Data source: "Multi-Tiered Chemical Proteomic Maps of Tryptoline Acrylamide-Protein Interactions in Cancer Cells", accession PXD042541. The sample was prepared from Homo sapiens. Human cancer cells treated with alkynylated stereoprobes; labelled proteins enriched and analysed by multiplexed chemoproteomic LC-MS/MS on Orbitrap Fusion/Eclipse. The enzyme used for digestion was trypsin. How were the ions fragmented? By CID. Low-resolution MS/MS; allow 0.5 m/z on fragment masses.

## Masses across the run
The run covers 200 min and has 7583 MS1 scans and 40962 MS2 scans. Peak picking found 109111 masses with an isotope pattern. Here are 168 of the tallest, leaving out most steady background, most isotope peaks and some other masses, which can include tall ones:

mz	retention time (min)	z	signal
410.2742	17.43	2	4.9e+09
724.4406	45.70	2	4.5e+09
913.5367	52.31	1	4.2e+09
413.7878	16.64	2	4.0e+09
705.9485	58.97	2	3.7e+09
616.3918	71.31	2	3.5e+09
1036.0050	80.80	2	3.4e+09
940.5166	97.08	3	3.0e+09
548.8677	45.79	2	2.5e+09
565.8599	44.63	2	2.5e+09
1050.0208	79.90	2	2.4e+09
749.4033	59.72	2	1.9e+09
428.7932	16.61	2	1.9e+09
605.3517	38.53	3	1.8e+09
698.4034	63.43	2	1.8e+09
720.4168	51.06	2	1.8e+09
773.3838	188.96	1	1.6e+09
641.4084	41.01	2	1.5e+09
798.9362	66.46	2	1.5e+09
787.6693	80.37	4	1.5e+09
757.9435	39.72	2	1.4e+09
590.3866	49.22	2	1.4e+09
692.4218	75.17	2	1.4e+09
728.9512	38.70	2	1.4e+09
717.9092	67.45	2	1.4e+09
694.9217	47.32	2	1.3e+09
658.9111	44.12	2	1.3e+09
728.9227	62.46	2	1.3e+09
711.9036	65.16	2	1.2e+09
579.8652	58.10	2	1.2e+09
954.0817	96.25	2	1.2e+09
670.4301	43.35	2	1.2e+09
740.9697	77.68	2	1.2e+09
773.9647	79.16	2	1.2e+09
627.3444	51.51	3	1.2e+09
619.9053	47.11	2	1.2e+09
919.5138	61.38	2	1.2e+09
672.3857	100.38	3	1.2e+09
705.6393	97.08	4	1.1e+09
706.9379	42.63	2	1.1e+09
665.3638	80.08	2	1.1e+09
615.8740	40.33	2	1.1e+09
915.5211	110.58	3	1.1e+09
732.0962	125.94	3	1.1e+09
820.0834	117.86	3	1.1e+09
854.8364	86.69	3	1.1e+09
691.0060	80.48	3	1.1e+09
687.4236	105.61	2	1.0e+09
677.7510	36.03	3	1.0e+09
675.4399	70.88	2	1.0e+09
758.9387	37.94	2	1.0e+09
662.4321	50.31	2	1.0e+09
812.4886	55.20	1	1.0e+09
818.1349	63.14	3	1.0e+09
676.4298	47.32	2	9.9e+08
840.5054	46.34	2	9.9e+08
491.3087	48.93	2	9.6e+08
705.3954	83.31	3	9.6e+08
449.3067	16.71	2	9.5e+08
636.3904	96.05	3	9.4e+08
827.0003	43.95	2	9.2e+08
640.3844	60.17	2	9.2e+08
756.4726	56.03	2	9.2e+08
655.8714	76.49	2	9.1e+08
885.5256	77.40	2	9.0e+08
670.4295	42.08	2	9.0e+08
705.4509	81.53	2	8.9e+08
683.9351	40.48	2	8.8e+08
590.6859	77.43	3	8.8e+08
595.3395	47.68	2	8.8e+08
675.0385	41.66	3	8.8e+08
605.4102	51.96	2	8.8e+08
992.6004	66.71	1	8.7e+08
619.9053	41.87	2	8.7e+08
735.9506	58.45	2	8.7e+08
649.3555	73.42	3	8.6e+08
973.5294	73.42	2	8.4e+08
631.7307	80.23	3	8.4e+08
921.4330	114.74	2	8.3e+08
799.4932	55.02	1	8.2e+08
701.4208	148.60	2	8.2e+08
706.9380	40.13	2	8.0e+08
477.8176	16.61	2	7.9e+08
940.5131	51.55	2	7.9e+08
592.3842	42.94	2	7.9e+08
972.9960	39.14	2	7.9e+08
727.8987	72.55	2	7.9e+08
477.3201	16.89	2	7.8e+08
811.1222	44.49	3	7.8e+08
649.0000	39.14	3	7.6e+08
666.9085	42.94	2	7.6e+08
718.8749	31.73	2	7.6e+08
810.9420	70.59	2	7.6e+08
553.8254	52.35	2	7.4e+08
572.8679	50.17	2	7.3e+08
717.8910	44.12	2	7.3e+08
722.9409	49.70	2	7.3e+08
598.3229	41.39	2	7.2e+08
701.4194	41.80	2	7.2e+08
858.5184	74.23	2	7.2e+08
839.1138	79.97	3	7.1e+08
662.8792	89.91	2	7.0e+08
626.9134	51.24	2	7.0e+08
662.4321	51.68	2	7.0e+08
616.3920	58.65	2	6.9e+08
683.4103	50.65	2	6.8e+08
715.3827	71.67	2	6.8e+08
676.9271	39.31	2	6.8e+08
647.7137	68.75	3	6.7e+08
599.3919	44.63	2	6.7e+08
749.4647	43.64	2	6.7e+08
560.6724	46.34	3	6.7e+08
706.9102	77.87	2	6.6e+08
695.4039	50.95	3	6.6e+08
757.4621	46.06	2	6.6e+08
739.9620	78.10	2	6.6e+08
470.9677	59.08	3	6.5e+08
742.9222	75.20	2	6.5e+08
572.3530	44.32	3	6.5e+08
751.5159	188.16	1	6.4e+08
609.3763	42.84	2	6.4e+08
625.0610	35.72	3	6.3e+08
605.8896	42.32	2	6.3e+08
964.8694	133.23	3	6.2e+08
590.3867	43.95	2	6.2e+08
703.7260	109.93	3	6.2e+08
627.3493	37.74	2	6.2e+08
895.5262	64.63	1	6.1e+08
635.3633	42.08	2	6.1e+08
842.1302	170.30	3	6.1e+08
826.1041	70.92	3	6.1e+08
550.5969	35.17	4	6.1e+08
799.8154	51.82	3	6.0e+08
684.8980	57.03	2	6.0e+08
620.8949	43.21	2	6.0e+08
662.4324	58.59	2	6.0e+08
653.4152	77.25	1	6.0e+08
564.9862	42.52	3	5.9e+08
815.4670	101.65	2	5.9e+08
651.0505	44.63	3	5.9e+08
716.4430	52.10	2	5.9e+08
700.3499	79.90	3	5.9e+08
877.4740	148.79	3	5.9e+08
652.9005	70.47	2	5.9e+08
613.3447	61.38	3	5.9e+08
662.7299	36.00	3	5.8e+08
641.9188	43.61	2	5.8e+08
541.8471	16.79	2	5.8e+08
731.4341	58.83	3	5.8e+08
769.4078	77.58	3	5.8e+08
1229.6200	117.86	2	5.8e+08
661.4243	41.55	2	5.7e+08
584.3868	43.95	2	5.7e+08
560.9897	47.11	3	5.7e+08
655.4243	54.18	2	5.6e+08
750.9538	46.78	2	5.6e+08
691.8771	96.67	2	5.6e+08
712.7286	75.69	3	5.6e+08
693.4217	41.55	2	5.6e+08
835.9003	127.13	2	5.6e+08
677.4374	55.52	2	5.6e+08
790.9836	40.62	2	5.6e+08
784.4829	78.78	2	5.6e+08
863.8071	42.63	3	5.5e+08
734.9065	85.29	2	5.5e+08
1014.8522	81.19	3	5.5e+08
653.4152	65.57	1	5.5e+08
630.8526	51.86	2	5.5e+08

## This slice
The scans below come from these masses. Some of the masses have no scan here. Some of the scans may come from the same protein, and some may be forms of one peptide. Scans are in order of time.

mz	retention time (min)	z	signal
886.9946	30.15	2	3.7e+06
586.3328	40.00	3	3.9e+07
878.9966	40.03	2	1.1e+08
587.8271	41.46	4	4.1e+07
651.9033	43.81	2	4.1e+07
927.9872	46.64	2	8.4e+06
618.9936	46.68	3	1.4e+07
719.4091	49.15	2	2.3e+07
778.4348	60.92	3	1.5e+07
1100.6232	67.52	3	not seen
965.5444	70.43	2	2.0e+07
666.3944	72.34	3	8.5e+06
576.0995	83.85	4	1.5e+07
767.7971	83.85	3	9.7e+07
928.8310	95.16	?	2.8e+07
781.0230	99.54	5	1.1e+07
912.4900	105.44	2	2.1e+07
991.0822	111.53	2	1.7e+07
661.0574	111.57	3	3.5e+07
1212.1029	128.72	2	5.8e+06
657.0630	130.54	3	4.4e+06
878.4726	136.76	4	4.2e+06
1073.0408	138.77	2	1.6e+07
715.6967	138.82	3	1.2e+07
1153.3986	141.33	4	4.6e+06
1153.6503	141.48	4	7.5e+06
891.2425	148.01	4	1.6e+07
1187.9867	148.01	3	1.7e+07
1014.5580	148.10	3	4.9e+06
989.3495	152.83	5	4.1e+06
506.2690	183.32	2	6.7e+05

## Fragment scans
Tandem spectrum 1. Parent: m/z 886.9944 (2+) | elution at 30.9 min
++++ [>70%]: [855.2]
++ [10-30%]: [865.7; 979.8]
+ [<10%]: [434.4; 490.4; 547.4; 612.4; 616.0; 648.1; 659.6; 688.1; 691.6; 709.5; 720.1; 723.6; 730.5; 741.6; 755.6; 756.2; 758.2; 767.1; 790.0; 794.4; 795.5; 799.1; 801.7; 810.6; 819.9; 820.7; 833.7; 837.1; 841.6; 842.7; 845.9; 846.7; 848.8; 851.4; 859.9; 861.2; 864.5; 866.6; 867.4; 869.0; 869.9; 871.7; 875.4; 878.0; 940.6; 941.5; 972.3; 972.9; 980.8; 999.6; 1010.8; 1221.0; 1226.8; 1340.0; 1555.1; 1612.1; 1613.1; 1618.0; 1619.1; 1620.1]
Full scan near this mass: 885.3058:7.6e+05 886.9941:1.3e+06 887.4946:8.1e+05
Marked peaks: 979.8 -> b3; 799.1 -> b10++; 755.6 -> b9++; 842.7 -> b11++; 794.4 -> y9; 648.1 -> b6++; 691.6 -> b7++; 1340.0 -> y11; 720.1 -> b8++; 434.4 -> b1; 878.0 -> precursor-H2O++; 795.5 -> y9 iso1; 980.8 -> b3 iso1
Candidates, best first: {"(tmtpro)-ELK(tmtpro)PM(ox)ASGASSA": 0.99}
Protein: Choline transporter-like protein 1 (SLC44A1, Q8WWI5)

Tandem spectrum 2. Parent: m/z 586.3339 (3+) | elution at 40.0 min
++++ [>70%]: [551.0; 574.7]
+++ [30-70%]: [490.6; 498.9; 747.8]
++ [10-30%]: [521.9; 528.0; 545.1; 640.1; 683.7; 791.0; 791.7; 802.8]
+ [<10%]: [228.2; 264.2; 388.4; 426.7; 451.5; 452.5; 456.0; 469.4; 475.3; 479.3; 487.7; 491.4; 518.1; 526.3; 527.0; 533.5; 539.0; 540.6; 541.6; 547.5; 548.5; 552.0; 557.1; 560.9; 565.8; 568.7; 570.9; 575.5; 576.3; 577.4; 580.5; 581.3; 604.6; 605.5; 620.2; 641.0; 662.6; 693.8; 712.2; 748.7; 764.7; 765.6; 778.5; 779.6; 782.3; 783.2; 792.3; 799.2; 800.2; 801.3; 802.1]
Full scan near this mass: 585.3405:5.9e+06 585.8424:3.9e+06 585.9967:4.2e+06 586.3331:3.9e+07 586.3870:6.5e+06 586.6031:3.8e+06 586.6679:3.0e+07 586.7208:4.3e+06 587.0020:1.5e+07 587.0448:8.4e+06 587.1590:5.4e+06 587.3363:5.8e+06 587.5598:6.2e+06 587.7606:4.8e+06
Relative to scan 1, the neutral mass is about 15.99 Da lighter. Shifted by that mass, divided by the ion's charge: scan 1's b6++ to 640.1, b7++ to 683.7, b9++ to 747.8, b10++ to 791.0, y9 to 778.5.
Marked peaks: 490.6 -> b3++; 747.8 -> b9++; 640.1 -> b6++; 683.7 -> b7++; 791.0 -> b10++; 778.5 -> y9; 479.3 -> y6; 779.6 -> y9 iso1; 547.5 -> b2; 264.2 -> y3
Candidates, best first: {"(tmtpro)-ELK(tmtpro)PMASGASSA": 0.99}
Protein: Choline transporter-like protein 1 (SLC44A1, Q8WWI5)

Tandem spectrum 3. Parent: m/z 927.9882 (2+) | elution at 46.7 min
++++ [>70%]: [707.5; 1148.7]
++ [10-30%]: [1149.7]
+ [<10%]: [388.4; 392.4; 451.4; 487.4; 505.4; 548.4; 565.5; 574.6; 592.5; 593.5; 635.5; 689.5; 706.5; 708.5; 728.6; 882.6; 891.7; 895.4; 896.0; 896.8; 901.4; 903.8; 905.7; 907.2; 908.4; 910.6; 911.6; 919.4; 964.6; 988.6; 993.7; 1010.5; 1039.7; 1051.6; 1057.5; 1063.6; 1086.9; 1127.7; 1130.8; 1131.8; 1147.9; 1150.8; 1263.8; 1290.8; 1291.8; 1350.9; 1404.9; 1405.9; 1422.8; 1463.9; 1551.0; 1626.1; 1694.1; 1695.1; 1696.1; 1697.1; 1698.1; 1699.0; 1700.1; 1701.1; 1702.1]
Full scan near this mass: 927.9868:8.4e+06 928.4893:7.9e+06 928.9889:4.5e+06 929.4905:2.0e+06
Marked peaks: 1148.7 -> y6; 707.5 -> b4; 1149.7 -> y6 iso1; 708.5 -> b4 iso1; 728.6 -> y3; 565.5 -> y2; 919.4 -> precursor-H2O++; 451.4 -> y1; 1350.9 -> y8; 1290.8 -> b8; 891.7 -> y4; 392.4 -> b1; 1404.9 -> b9; 1263.8 -> y7; 1131.8 -> y6-NH3; 592.5 -> b3; 1127.7 -> b7; 505.4 -> b2; 1463.9 -> y9; 689.5 -> b4-H2O; 1405.9 -> b9 iso1; 964.6 -> b6; 593.5 -> b3 iso1; 1291.8 -> b8 iso1
Candidates, best first: {"(tmtpro)-SLSDPC(cam)YYNK(tmtpro)": 0.99}
Protein: Zinc finger MYM-type protein 3 (ZMYM3, Q14202)

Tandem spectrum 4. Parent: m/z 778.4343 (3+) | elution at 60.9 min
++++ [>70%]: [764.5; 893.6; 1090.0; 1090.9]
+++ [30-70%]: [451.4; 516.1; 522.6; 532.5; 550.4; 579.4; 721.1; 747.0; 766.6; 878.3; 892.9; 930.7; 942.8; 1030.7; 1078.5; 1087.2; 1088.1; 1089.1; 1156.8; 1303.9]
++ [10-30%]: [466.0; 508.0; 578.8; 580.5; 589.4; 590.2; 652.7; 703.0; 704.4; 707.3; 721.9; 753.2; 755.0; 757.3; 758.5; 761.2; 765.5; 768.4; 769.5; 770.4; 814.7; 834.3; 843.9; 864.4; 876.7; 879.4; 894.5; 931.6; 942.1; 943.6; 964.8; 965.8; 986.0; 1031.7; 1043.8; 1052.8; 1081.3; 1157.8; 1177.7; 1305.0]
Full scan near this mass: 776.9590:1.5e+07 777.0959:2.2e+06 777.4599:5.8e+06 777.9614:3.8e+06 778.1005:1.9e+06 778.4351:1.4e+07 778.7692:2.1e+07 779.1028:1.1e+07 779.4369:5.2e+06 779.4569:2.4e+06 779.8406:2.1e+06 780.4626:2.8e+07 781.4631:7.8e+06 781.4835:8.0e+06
Marked peaks: 764.5 -> y4; 893.6 -> y5; 522.6 -> b8++; 451.4 -> y1; 1030.7 -> y6; 878.3 -> b14++; 1303.9 -> b10; 550.4 -> b3; 892.9 -> y13++; 579.4 -> y2; 930.7 -> b7; 721.1 -> b11++; 1156.8 -> b9; 516.1 -> y6++; 1305.0 -> b10 iso1; 1043.8 -> b8; 894.5 -> y5 iso1; 1031.7 -> y6 iso1; 765.5 -> y4 iso1; 942.1 -> b15++; 1177.7 -> y7; 964.8 -> y15++; 931.6 -> b7 iso1; 704.4 -> b5; 1157.8 -> b9 iso1; 578.8 -> b9++; 652.7 -> b10++
Candidates, best first: {"(tmtpro)-TGSPGPELLFHEGQQK(tmtpro)": 0.99}
Protein: Zinc finger MYM-type protein 3 (ZMYM3, Q14202)

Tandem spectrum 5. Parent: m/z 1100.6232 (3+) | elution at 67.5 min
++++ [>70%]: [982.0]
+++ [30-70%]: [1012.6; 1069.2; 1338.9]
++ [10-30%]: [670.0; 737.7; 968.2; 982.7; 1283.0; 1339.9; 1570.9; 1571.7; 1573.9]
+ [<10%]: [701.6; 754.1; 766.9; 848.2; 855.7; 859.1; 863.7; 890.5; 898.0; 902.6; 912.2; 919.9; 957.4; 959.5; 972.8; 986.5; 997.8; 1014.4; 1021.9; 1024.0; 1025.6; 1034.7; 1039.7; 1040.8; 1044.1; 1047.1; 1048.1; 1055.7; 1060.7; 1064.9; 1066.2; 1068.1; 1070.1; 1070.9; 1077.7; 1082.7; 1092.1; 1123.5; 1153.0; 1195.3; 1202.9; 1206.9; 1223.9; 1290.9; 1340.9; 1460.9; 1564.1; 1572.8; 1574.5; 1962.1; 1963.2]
Marked peaks: 982.0 -> y14++; 1338.9 -> b6; 1339.9 -> b6 iso1; 737.7 -> b1; 670.0 -> b6++; 848.2 -> y11++; 997.8 -> b3; 1077.7 -> b4-NH3; 754.1 -> b8++; 1962.1 -> y14
Candidates, best first: {"(tmtpro)-K(tmtpro)PYPEDPAVYK(tmtpro)PLSQEELQR": 0.90}
Protein: CCR4-NOT transcription complex subunit 4 (CNOT4, O95628)

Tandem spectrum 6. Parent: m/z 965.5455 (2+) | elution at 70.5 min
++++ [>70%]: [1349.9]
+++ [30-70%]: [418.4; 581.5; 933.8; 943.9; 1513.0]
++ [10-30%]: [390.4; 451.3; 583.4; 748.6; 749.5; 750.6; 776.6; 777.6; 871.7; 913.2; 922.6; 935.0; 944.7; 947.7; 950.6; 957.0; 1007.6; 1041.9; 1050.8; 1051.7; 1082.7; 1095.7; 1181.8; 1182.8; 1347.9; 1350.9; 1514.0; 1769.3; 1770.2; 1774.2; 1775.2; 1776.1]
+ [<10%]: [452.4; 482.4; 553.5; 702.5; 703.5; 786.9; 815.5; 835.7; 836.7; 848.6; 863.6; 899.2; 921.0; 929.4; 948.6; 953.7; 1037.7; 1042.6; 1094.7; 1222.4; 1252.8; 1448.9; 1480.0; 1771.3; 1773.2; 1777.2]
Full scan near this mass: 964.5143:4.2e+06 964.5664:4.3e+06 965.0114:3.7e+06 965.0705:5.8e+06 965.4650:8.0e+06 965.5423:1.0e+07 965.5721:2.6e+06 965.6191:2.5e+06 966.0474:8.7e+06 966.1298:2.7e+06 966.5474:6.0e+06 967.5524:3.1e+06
Marked peaks: 1349.9 -> y12; 1513.0 -> y13; 581.5 -> b2; 418.4 -> b1; 1350.9 -> y12 iso1; 749.5 -> b4; 1082.7 -> y9; 583.4 -> y5; 1514.0 -> y13 iso1; 390.4 -> a1; 950.6 -> y8-H2O; 1181.8 -> y10; 750.6 -> b4 iso1; 944.7 -> b6-H2O; 1347.9 -> b9; 848.6 -> b5; 553.5 -> a2; 482.4 -> y4; 1448.9 -> b10; 1252.8 -> y11
Candidates, best first: {"(tmtpro)-LYPAVNQQETPLPR": 0.99}
Protein: Ran-binding protein 10 (RANBP10, Q6VN20)

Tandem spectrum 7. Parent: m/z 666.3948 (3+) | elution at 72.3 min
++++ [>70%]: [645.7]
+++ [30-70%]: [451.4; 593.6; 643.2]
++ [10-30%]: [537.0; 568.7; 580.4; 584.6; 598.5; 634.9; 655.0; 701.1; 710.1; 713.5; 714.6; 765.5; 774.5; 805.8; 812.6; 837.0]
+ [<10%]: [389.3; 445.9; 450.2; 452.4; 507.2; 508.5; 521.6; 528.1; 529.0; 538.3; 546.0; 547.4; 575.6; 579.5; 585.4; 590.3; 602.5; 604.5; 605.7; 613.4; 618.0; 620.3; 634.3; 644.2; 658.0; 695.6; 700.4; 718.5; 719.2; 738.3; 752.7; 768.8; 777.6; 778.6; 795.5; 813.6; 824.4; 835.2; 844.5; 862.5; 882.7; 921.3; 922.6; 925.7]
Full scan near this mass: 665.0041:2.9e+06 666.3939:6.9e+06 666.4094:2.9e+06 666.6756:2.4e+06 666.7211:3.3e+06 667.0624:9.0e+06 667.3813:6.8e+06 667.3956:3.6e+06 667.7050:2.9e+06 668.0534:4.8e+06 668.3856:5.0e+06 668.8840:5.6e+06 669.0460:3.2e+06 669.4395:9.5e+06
Marked peaks: 451.4 -> y1; 593.6 -> b8++; 643.2 -> b9++; 713.5 -> y3; 584.6 -> b8-H2O++; 537.0 -> b7++; 568.7 -> y7++; 714.6 -> y3 iso1; 598.5 -> y2; 812.6 -> y4; 580.4 -> y2-H2O; 862.5 -> b5; 700.4 -> b10++; 795.5 -> y4-NH3; 452.4 -> y1 iso1
Candidates, best first: {"EGNK(tmtpro)EPILVDFK(tmtpro)": 0.95}
Protein: Protein SON (SON, P18583)

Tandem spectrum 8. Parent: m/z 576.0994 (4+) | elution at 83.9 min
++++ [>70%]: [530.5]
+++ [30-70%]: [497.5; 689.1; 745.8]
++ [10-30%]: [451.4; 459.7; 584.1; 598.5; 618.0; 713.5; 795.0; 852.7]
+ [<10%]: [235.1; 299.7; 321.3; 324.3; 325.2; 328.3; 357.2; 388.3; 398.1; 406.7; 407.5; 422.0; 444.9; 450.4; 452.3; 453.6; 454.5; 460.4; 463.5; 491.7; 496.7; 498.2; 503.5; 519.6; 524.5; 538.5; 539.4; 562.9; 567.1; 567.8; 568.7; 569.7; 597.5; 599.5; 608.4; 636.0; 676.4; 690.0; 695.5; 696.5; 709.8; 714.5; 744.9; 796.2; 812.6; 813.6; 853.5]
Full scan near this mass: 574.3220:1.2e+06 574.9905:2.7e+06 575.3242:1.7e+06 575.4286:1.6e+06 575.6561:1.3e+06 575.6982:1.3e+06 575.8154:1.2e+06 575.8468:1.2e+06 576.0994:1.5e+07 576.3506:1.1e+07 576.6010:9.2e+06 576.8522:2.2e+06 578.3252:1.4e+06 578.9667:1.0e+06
Against scan 7, the neutral mass is about 304.21 Da heavier. Recurring here: scan 7's y1, y2, y3, y4 and y7++. Moved by the same mass, divided by the ion's charge: that scan's b7++ to 689.1, b8++ to 745.8, b9++ to 795.0, b10++ to 852.7.
Marked peaks: 745.8 -> b8++; 689.1 -> b7++; 451.4 -> y1; 584.1 -> b5++; 713.5 -> y3; 598.5 -> y2; 852.7 -> b10++; 795.0 -> b9++; 714.5 -> y3 iso1; 599.5 -> y2 iso1; 812.6 -> y4; 695.5 -> y3-H2O; 452.3 -> y1 iso1; 568.7 -> y7++; 696.5 -> y3-H2O iso1; 813.6 -> y4 iso1
Candidates, best first: {"(tmtpro)-EGNK(tmtpro)EPILVDFK(tmtpro)": 0.99}
Protein: Protein SON (SON, P18583)

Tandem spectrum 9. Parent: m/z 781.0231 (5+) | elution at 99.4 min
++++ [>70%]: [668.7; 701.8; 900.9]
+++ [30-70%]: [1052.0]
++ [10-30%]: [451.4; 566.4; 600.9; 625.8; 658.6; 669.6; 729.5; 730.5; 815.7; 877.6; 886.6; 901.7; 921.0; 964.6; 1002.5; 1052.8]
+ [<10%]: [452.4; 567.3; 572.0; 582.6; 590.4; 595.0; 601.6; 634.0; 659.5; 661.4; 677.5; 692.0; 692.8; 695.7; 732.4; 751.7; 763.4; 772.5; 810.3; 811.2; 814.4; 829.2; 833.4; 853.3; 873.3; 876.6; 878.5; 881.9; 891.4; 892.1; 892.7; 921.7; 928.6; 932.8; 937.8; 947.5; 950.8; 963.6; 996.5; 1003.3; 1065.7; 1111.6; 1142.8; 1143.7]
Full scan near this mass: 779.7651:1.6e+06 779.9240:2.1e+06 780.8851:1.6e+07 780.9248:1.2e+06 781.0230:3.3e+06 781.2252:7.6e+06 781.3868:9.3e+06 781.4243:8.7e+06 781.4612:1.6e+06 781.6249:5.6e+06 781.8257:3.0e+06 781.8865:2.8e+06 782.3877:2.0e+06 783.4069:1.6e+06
Marked peaks: 668.7 -> b14+++; 701.8 -> b15+++; 900.9 -> y13++; 1052.0 -> b15++; 815.7 -> b11++; 873.3 -> b12++; 572.0 -> y10++; 590.4 -> y4; 661.4 -> y5; 1142.8 -> y10; 732.4 -> y6
Candidates, best first: {"(tmtpro)-RPHNAIFVNFEDEEVPK(tmtpro)QPLEAAAQTWR": 0.90}
Protein: General transcription factor 3C polypeptide 5 (GTF3C5, Q9Y5Q8)

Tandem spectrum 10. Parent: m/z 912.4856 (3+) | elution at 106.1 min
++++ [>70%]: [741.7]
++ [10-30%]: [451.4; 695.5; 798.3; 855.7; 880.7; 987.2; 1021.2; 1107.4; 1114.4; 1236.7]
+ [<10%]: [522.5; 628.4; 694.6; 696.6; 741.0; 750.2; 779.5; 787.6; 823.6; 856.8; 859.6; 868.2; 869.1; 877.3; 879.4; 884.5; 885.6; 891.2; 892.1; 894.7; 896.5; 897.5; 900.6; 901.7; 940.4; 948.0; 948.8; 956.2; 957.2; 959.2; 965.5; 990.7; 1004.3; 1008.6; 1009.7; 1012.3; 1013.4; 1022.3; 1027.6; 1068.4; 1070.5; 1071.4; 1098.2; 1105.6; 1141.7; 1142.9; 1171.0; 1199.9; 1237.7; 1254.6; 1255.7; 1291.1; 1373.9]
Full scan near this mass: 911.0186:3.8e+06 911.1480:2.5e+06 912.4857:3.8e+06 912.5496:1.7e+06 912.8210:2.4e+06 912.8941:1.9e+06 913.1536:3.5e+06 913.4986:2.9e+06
Marked peaks: 741.7 -> y7++; 695.5 -> y3; 1021.2 -> b14++; 855.7 -> y9++; 798.3 -> y8++; 1114.4 -> y13++; 451.4 -> y1; 1236.7 -> b10-H2O; 1254.6 -> b10; 1012.3 -> b14-H2O++; 823.6 -> y4; 948.8 -> y10++; 957.2 -> b13++; 1237.7 -> b10-H2O iso1; 1255.7 -> b10 iso1; 696.6 -> y3 iso1
Candidates, best first: {"YMTISDEWDIPEK(tmtpro)QPFK(tmtpro)": 0.99}
Protein: Eukaryotic translation initiation factor 3 subunit B (EIF3B, P55884)

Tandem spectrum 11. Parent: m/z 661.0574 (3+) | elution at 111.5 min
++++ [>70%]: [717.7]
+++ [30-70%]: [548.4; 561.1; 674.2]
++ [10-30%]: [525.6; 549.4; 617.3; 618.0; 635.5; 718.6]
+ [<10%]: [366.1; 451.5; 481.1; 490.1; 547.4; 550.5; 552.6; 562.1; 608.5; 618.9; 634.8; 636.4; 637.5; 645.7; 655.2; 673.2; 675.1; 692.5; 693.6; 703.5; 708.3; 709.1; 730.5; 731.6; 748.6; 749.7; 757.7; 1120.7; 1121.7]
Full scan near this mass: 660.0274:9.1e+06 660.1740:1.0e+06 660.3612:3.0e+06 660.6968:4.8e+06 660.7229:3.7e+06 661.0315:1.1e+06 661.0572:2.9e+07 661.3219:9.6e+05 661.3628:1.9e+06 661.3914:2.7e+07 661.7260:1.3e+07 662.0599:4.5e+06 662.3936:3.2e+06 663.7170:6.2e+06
Marked peaks: 717.7 -> b11++; 548.4 -> y2; 674.2 -> b10++; 561.1 -> b8++; 635.5 -> y3; 617.3 -> b9++; 549.4 -> y2 iso1; 525.6 -> b7++; 748.6 -> y4; 655.2 -> precursor-H2O+++; 451.5 -> y1; 730.5 -> y4-H2O; 481.1 -> b6-H2O++; 490.1 -> b6++; 749.7 -> y4 iso1; 1120.7 -> b8
Candidates, best first: {"(tmtpro)-ESDQTLAALLSPK(tmtpro)": 0.99}
Protein: Protein SON (SON, P18583)

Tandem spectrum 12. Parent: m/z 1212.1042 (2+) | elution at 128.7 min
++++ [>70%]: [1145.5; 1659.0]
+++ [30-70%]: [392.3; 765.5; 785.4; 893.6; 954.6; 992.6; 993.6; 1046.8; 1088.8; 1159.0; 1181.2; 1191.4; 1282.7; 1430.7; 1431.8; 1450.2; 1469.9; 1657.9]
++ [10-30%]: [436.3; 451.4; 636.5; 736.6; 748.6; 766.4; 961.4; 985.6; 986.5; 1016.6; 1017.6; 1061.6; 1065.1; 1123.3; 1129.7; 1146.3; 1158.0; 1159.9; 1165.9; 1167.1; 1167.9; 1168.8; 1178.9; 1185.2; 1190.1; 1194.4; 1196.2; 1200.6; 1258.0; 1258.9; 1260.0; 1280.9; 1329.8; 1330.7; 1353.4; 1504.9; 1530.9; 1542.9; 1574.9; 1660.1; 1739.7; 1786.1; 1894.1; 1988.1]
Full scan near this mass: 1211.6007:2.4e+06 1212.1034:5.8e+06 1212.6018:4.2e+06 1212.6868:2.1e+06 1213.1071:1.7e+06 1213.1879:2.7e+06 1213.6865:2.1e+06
Marked peaks: 992.6 -> b7; 1430.7 -> y12; 765.5 -> b4; 993.6 -> b7 iso1; 785.4 -> y6; 1657.9 -> y15; 392.3 -> b1; 893.6 -> b6; 1329.8 -> y11; 1200.6 -> y10; 436.3 -> y3; 985.6 -> y8; 1330.7 -> y11 iso1; 766.4 -> b4 iso1; 636.5 -> b3
Candidates, best first: {"(tmtpro)-SPFEGAVTESQSLFSDNFR as its M+1 isotope": 0.99}
Protein: CCR4-NOT transcription complex subunit 4 (CNOT4, O95628)

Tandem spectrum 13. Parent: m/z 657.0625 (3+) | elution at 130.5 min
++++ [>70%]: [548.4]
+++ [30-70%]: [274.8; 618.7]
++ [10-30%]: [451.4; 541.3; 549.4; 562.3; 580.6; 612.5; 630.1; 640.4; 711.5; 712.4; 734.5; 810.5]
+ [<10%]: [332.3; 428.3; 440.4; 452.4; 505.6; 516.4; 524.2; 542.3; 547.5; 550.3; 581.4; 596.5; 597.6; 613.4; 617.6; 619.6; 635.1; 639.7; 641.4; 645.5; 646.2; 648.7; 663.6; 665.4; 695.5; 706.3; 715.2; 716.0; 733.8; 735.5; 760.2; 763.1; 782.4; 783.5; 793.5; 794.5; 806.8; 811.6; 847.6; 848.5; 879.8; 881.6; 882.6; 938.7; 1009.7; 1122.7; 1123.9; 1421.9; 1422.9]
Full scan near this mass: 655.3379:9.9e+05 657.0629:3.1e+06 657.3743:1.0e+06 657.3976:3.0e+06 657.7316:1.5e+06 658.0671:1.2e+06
Marked peaks: 548.4 -> y2; 618.7 -> b12++; 274.8 -> y2++; 580.6 -> y8++; 711.5 -> b7 or b14++; 810.5 -> b8; 734.5 -> y4; 549.4 -> y2 iso1; 640.4 -> b6; 612.5 -> a6; 541.3 -> b5; 451.4 -> y1; 630.1 -> y9++; 562.3 -> b11++; 715.2 -> y11++; 1122.7 -> b11; 811.6 -> b8 iso1; 663.6 -> y3; 641.4 -> b6 iso1; 760.2 -> b15++; 428.3 -> b4; 1123.9 -> b11 iso1; 847.6 -> y5; 735.5 -> y4 iso1; 516.4 -> y7++; 332.3 -> y3++; 542.3 -> b5 iso1; 505.6 -> b10++; 793.5 -> b8-NH3; 1422.9 -> b14 iso1; 848.5 -> y5 iso1; 1421.9 -> b14; 452.4 -> y1 iso1; 1009.7 -> b10; 665.4 -> y10++; 938.7 -> b9
Candidates, best first: {"INEAIVAVQAIIADPK(tmtpro)": 0.99}
Protein: RNA transcription, translation and transport factor protein (RTRAF, Q9Y224)

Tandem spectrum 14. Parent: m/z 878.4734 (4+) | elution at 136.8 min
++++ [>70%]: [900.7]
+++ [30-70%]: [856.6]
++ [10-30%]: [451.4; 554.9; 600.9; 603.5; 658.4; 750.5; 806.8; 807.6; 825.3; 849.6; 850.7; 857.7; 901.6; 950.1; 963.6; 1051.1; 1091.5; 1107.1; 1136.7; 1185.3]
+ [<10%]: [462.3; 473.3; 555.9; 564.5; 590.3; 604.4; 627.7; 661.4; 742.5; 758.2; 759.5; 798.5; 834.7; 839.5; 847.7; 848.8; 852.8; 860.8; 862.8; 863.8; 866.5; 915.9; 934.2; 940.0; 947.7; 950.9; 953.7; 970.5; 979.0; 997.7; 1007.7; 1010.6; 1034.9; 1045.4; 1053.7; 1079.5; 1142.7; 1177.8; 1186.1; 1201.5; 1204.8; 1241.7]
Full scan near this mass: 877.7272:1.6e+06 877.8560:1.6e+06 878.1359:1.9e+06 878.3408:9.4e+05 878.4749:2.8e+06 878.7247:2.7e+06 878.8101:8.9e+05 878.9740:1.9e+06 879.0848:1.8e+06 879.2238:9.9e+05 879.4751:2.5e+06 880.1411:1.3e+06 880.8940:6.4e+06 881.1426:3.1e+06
Relative to scan 9, the neutral mass is about 390.21 Da lighter. Recurring here: scan 9's y4, y5, y10 and y13++. Shifted by that mass, divided by the ion's charge: scan 9's b15++ to 856.6 (b12++ here).
Marked peaks: 900.7 -> y13++; 856.6 -> b12++; 849.6 -> b5; 603.5 -> b3; 1185.3 -> b15++; 950.1 -> y14++; 600.9 -> y13+++; 750.5 -> b4; 1136.7 -> y17++; 963.6 -> b6; 850.7 -> b5 iso1; 1142.7 -> y10; 1045.4 -> y9; 604.4 -> b3 iso1; 1201.5 -> y18++; 462.3 -> y3; 661.4 -> y5; 590.3 -> y4
Candidates, best first: {"(tmtpro)-NAIFVNFEDEEVPK(tmtpro)QPLEAAAQTWR": 0.99}
Protein: General transcription factor 3C polypeptide 5 (GTF3C5, Q9Y5Q8)

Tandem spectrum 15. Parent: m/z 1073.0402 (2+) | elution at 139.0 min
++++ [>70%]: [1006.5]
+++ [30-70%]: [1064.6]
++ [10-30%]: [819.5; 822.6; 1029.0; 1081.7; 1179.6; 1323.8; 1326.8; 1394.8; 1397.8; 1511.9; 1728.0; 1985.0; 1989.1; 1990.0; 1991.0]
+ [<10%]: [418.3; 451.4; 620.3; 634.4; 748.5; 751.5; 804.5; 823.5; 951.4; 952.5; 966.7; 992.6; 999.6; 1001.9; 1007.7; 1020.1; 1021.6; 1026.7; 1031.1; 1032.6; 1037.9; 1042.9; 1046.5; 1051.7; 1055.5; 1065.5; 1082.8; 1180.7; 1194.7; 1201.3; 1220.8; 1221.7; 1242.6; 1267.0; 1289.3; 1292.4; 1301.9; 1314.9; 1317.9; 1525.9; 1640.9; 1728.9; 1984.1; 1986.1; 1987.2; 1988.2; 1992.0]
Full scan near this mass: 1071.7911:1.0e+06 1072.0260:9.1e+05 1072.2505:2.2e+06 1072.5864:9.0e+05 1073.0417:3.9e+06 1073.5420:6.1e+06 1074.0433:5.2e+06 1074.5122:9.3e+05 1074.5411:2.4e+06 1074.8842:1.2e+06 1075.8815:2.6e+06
Marked peaks: 1728.0 -> y15; 1081.7 -> b7; 822.6 -> y7; 1323.8 -> b9; 1326.8 -> y11; 1179.6 -> y10; 819.5 -> b5; 1394.8 -> b10; 1397.8 -> y12; 1511.9 -> y13; 418.3 -> b1; 748.5 -> b4; 951.4 -> y8; 966.7 -> b6; 1194.7 -> b8; 1046.5 -> y9-H2O; 1525.9 -> b11; 751.5 -> y6; 634.4 -> b3; 620.3 -> y5; 1728.9 -> y15 iso1; 1640.9 -> y14; 1082.8 -> b7 iso1; 1180.7 -> y10 iso1; 823.5 -> y7 iso1; 952.5 -> y8 iso1; 804.5 -> y7-H2O
Candidates, best first: {"(tmtpro)-LSENAFDLEAMSMLNR": 0.99}
Protein: Protein SON (SON, P18583)

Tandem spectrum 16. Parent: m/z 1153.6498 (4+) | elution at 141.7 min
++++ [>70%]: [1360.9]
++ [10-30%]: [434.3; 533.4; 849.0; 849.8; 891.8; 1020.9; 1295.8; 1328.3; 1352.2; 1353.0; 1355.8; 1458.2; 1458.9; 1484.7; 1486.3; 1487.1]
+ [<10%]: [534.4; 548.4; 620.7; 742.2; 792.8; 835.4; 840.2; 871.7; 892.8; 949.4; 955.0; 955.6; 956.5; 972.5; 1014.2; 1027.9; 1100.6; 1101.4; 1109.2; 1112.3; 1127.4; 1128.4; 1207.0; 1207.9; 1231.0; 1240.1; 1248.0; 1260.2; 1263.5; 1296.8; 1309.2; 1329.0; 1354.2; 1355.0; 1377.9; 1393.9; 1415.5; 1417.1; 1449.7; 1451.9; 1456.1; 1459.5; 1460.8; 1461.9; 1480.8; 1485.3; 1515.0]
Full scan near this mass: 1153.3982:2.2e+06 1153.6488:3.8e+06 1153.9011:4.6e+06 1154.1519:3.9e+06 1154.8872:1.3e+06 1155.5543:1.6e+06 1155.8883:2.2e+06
Marked peaks: 1360.9 -> y32+++; 1458.2 -> y24++; 533.4 -> b2; 1295.8 -> y30+++; 1355.8 -> b32+++; 1352.2 -> y22++; 434.3 -> b1; 849.0 -> b10++; 1328.3 -> y31+++; 548.4 -> y2; 620.7 -> y8++; 1355.0 -> y9; 1207.0 -> y19++; 1014.2 -> y15++; 742.2 -> b8++; 1415.5 -> b21++; 1027.9 -> y6; 1515.0 -> y25++; 534.4 -> b2 iso1; 1240.1 -> y8; 871.7 -> y5
Candidates, best first: {"(tmtpro)-EVPPPPK(tmtpro)ETLPDSGFSANIEDIN(deam)EADLVRPLLPK(tmtpro)": 0.70, "(tmtpro)-EVPPPPK(tmtpro)ETLPDSGFSAN(deam)IEDINEADLVRPLLPK(tmtpro)": 0.10, "(tmtpro)-EVPPPPK(tmtpro)ETLPDSGFSANIEDINEADLVRPLLPK(tmtpro) as its M+1 isotope": 0.05}
Protein: Protein SON (SON, P18583)

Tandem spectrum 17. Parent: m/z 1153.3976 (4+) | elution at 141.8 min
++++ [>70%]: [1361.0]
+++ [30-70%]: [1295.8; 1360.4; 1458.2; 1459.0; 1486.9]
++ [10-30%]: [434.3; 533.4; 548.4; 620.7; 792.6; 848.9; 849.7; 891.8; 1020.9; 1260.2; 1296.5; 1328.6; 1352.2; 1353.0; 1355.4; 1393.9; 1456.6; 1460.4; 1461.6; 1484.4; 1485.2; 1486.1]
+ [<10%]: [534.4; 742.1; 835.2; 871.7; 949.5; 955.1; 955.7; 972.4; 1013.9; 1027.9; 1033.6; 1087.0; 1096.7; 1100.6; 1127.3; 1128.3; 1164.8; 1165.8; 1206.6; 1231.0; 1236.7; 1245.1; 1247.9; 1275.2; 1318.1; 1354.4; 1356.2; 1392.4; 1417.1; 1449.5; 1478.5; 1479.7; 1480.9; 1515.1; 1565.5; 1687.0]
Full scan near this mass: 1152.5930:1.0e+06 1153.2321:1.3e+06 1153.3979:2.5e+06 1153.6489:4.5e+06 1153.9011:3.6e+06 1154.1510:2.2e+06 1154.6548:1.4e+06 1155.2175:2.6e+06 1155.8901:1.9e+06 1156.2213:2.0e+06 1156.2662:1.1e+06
Marked peaks: 1458.2 -> y24++; 1360.4 -> y32+++; 1295.8 -> y30+++; 533.4 -> b2; 1355.4 -> b32+++; 1352.2 -> y22++; 848.9 -> b10++; 434.3 -> b1; 891.8 -> y13++; 548.4 -> y2; 620.7 -> y8++; 792.6 -> b9++; 1100.6 -> b15++; 1236.7 -> b18++; 1206.6 -> y19++; 835.2 -> y12++; 1127.3 -> y17++; 1231.0 -> y28+++; 1027.9 -> y6; 534.4 -> b2 iso1; 1013.9 -> y15++; 955.1 -> b12++; 871.7 -> y5; 742.1 -> b8++; 972.4 -> y24+++
Candidates, best first: {"(tmtpro)-EVPPPPK(tmtpro)ETLPDSGFSANIEDINEADLVRPLLPK(tmtpro)": 0.99}
Protein: Protein SON (SON, P18583)

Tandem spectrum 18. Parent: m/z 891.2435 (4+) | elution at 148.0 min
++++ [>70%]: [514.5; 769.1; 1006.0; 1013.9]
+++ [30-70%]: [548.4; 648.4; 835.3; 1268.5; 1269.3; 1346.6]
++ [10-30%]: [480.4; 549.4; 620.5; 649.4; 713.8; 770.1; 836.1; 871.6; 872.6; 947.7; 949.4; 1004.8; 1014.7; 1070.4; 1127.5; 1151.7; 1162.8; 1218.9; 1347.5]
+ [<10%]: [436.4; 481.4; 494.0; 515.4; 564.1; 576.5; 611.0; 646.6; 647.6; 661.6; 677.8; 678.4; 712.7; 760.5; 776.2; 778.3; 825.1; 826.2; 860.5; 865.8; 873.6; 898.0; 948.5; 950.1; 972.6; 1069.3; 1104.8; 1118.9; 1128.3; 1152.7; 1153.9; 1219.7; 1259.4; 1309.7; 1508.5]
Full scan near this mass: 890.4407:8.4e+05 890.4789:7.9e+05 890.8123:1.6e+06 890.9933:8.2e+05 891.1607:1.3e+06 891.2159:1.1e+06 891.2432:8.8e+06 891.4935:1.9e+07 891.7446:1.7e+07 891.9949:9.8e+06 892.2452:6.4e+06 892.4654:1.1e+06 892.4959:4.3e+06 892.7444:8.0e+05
Compared with scan 17, the neutral mass is about 1048.62 Da lighter. Shared peaks include that scan's y2, y5, y12++, y15++ and y17++.
Marked peaks: 1013.9 -> y15++; 514.5 -> y6++; 769.1 -> b12++; 1268.5 -> b21++; 548.4 -> y2; 835.3 -> y12++; 648.4 -> b3; 1346.6 -> b22++; 949.4 -> y14++; 1127.5 -> y17++; 871.6 -> y5; 1070.4 -> y16++; 1004.8 -> b16++ or y15-H2O++; 1218.9 -> b20++; 713.8 -> y10++ or y16+++; 947.7 -> b15++ or b6; 1162.8 -> y18++; 620.5 -> y8++ or a3; 649.4 -> b3 iso1; 549.4 -> y2 iso1; 872.6 -> y5 iso1; 1151.7 -> b8; 1069.3 -> b17++; 564.1 -> y7++; 436.4 -> y5++; 1152.7 -> b8 iso1; 1104.8 -> b18++; 860.5 -> b5; 661.6 -> y3; 1309.7 -> b10
Candidates, best first: {"(tmtpro)-ETLPDSGFSANIEDINEADLVRPLLPK(tmtpro)": 0.99}
Protein: Protein SON (SON, P18583)

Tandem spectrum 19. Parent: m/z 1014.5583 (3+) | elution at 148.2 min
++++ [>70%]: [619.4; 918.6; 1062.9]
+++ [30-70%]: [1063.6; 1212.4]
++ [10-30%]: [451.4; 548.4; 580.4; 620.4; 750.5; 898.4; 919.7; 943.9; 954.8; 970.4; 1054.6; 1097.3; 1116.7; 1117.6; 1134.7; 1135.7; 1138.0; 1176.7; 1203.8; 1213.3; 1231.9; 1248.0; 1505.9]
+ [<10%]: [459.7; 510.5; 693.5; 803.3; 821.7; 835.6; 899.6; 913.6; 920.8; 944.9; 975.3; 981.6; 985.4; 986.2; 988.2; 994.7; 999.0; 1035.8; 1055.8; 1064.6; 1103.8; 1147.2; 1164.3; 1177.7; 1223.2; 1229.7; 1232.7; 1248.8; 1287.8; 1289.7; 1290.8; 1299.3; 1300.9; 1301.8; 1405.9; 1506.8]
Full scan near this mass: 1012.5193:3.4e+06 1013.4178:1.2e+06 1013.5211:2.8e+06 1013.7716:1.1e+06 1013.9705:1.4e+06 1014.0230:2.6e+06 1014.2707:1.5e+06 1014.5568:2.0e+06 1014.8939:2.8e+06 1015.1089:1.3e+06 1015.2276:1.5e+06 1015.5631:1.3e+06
Marked peaks: 1062.9 -> b19++; 619.4 -> b3; 918.6 -> y6; 1212.4 -> y22++; 919.7 -> y6 iso1; 1134.7 -> y8; 620.4 -> b3 iso1; 451.4 -> y1; 580.4 -> y2; 954.8 -> b17++; 750.5 -> y4; 1231.9 -> b23++; 1054.6 -> b8; 1248.0 -> y23++; 1135.7 -> y8 iso1; 1116.7 -> y8-H2O; 898.4 -> b16++; 548.4 -> b2; 1117.6 -> y8-H2O iso1; 994.7 -> y17++; 1055.8 -> b8 iso1; 1229.7 -> y9-H2O; 693.5 -> y3; 510.5 -> y7++
Candidates, best first: {"(tmtpro)-GWAPPGPSPSSGALDLLDTPAGLEK(tmtpro)": 0.99}
Protein: Zinc finger MYM-type protein 3 (ZMYM3, Q14202)

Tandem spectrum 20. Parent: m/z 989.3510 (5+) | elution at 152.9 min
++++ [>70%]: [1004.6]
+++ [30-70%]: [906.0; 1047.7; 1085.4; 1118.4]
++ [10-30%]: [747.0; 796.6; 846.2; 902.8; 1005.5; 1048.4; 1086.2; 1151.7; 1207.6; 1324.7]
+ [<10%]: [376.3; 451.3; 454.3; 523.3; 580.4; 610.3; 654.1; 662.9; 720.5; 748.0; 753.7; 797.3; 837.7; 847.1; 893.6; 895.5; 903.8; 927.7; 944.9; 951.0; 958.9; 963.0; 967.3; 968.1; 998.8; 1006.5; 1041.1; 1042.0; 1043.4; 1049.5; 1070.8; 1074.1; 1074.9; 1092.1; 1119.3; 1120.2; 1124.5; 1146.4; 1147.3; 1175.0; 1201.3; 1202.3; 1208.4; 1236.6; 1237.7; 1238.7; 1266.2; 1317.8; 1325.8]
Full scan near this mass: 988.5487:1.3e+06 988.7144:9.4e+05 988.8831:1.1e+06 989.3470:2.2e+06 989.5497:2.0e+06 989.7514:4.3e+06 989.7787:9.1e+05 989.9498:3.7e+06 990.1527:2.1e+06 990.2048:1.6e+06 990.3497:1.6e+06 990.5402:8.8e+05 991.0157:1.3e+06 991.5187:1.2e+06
Marked peaks: 1004.6 -> y22+++; 1085.4 -> y24+++; 1047.7 -> y23+++; 1118.4 -> y25+++; 846.2 -> b14++; 796.6 -> b13++; 902.8 -> b15++; 1324.7 -> b10; 747.0 -> b12++; 967.3 -> b16++; 1237.7 -> b9; 1325.8 -> b10 iso1; 720.5 -> y4; 893.6 -> b6; 376.3 -> b1; 1238.7 -> b9 iso1; 523.3 -> b2; 451.3 -> y1; 580.4 -> b3
Candidates, best first: {"(tmtpro)-AFGPSETNESPAVVLEPPVVSMEVSEPHILETLK(tmtpro)PATK(tmtpro)": 0.90}
Protein: Protein SON (SON, P18583)

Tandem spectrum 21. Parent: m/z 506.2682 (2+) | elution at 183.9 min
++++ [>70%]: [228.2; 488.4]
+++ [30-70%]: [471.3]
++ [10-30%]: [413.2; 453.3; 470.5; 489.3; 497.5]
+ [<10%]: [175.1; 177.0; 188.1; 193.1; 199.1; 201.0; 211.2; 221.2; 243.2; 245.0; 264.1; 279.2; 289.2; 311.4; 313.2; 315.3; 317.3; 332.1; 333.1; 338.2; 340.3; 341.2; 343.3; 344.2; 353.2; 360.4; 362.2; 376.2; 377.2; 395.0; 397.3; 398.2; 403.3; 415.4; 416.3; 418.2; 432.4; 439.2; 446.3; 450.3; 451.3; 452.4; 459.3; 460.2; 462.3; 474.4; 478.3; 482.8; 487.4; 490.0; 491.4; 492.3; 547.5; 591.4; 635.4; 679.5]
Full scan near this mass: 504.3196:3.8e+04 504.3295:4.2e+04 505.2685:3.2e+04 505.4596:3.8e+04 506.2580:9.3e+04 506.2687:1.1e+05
Marked peaks: nothing assigned
Candidates, best first: unidentified

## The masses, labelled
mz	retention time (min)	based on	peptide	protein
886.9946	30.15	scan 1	(tmtpro)-ELK(tmtpro)PM(ox)ASGASSA	SLC44A1
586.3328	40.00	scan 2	(tmtpro)-ELK(tmtpro)PMASGASSA	SLC44A1
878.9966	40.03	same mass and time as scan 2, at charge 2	(tmtpro)-ELK(tmtpro)PMASGASSA	SLC44A1
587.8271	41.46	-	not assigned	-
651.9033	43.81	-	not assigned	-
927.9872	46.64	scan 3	(tmtpro)-SLSDPC(cam)YYNK(tmtpro)	ZMYM3
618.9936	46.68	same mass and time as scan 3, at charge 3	(tmtpro)-SLSDPC(cam)YYNK(tmtpro)	ZMYM3
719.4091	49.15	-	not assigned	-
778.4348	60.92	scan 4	(tmtpro)-TGSPGPELLFHEGQQK(tmtpro)	ZMYM3
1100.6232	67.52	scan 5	(tmtpro)-K(tmtpro)PYPEDPAVYK(tmtpro)PLSQEELQR	CNOT4
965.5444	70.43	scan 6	(tmtpro)-LYPAVNQQETPLPR	RANBP10
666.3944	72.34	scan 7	EGNK(tmtpro)EPILVDFK(tmtpro)	SON
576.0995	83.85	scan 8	(tmtpro)-EGNK(tmtpro)EPILVDFK(tmtpro)	SON
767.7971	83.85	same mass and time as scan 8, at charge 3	(tmtpro)-EGNK(tmtpro)EPILVDFK(tmtpro)	SON
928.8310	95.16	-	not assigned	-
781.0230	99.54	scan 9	(tmtpro)-RPHNAIFVNFEDEEVPK(tmtpro)QPLEAAAQTWR	GTF3C5
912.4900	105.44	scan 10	YMTISDEWDIPEK(tmtpro)QPFK(tmtpro)	EIF3B
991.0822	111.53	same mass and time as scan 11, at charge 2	(tmtpro)-ESDQTLAALLSPK(tmtpro)	SON
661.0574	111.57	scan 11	(tmtpro)-ESDQTLAALLSPK(tmtpro)	SON
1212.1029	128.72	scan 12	(tmtpro)-SPFEGAVTESQSLFSDNFR as its M+1 isotope	CNOT4
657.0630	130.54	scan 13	INEAIVAVQAIIADPK(tmtpro)	RTRAF
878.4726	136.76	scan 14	(tmtpro)-NAIFVNFEDEEVPK(tmtpro)QPLEAAAQTWR	GTF3C5
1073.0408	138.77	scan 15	(tmtpro)-LSENAFDLEAMSMLNR	SON
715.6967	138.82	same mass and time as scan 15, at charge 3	(tmtpro)-LSENAFDLEAMSMLNR	SON
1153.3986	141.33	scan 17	(tmtpro)-EVPPPPK(tmtpro)ETLPDSGFSANIEDINEADLVRPLLPK(tmtpro)	SON
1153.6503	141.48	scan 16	(tmtpro)-EVPPPPK(tmtpro)ETLPDSGFSANIEDIN(deam)EADLVRPLLPK(tmtpro) (modification uncertain)	SON
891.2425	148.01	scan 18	(tmtpro)-ETLPDSGFSANIEDINEADLVRPLLPK(tmtpro)	SON
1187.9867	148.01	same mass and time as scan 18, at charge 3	(tmtpro)-ETLPDSGFSANIEDINEADLVRPLLPK(tmtpro)	SON
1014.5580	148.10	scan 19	(tmtpro)-GWAPPGPSPSSGALDLLDTPAGLEK(tmtpro)	ZMYM3
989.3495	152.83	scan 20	(tmtpro)-AFGPSETNESPAVVLEPPVVSMEVSEPHILETLK(tmtpro)PATK(tmtpro)	SON
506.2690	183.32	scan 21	not assigned	-

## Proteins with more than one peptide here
- Scans 3, 4 and 19: 3 peptides of Zinc finger MYM-type protein 3 (ZMYM3, Q14202). These scans cover residues 44-68, 462-477 and 552-561 of its 1370 residues.
- Scans 5 and 12: 2 peptides of CCR4-NOT transcription complex subunit 4 (CNOT4, O95628). These scans cover residues 58-77 and 324-342 of its 575 residues.
- Scans 7, 8, 11, 15, 16, 17, 18 and 20: 6 peptides of Protein SON (SON, P18583). These scans cover residues 173-210, 1687-1699, 1707-1740, 2237-2252 and 2329-2340 of its 2426 residues.
- Scans 9 and 14: 2 peptides of General transcription factor 3C polypeptide 5 (GTF3C5, Q9Y5Q8). These scans cover residues 212-239 of its 519 residues.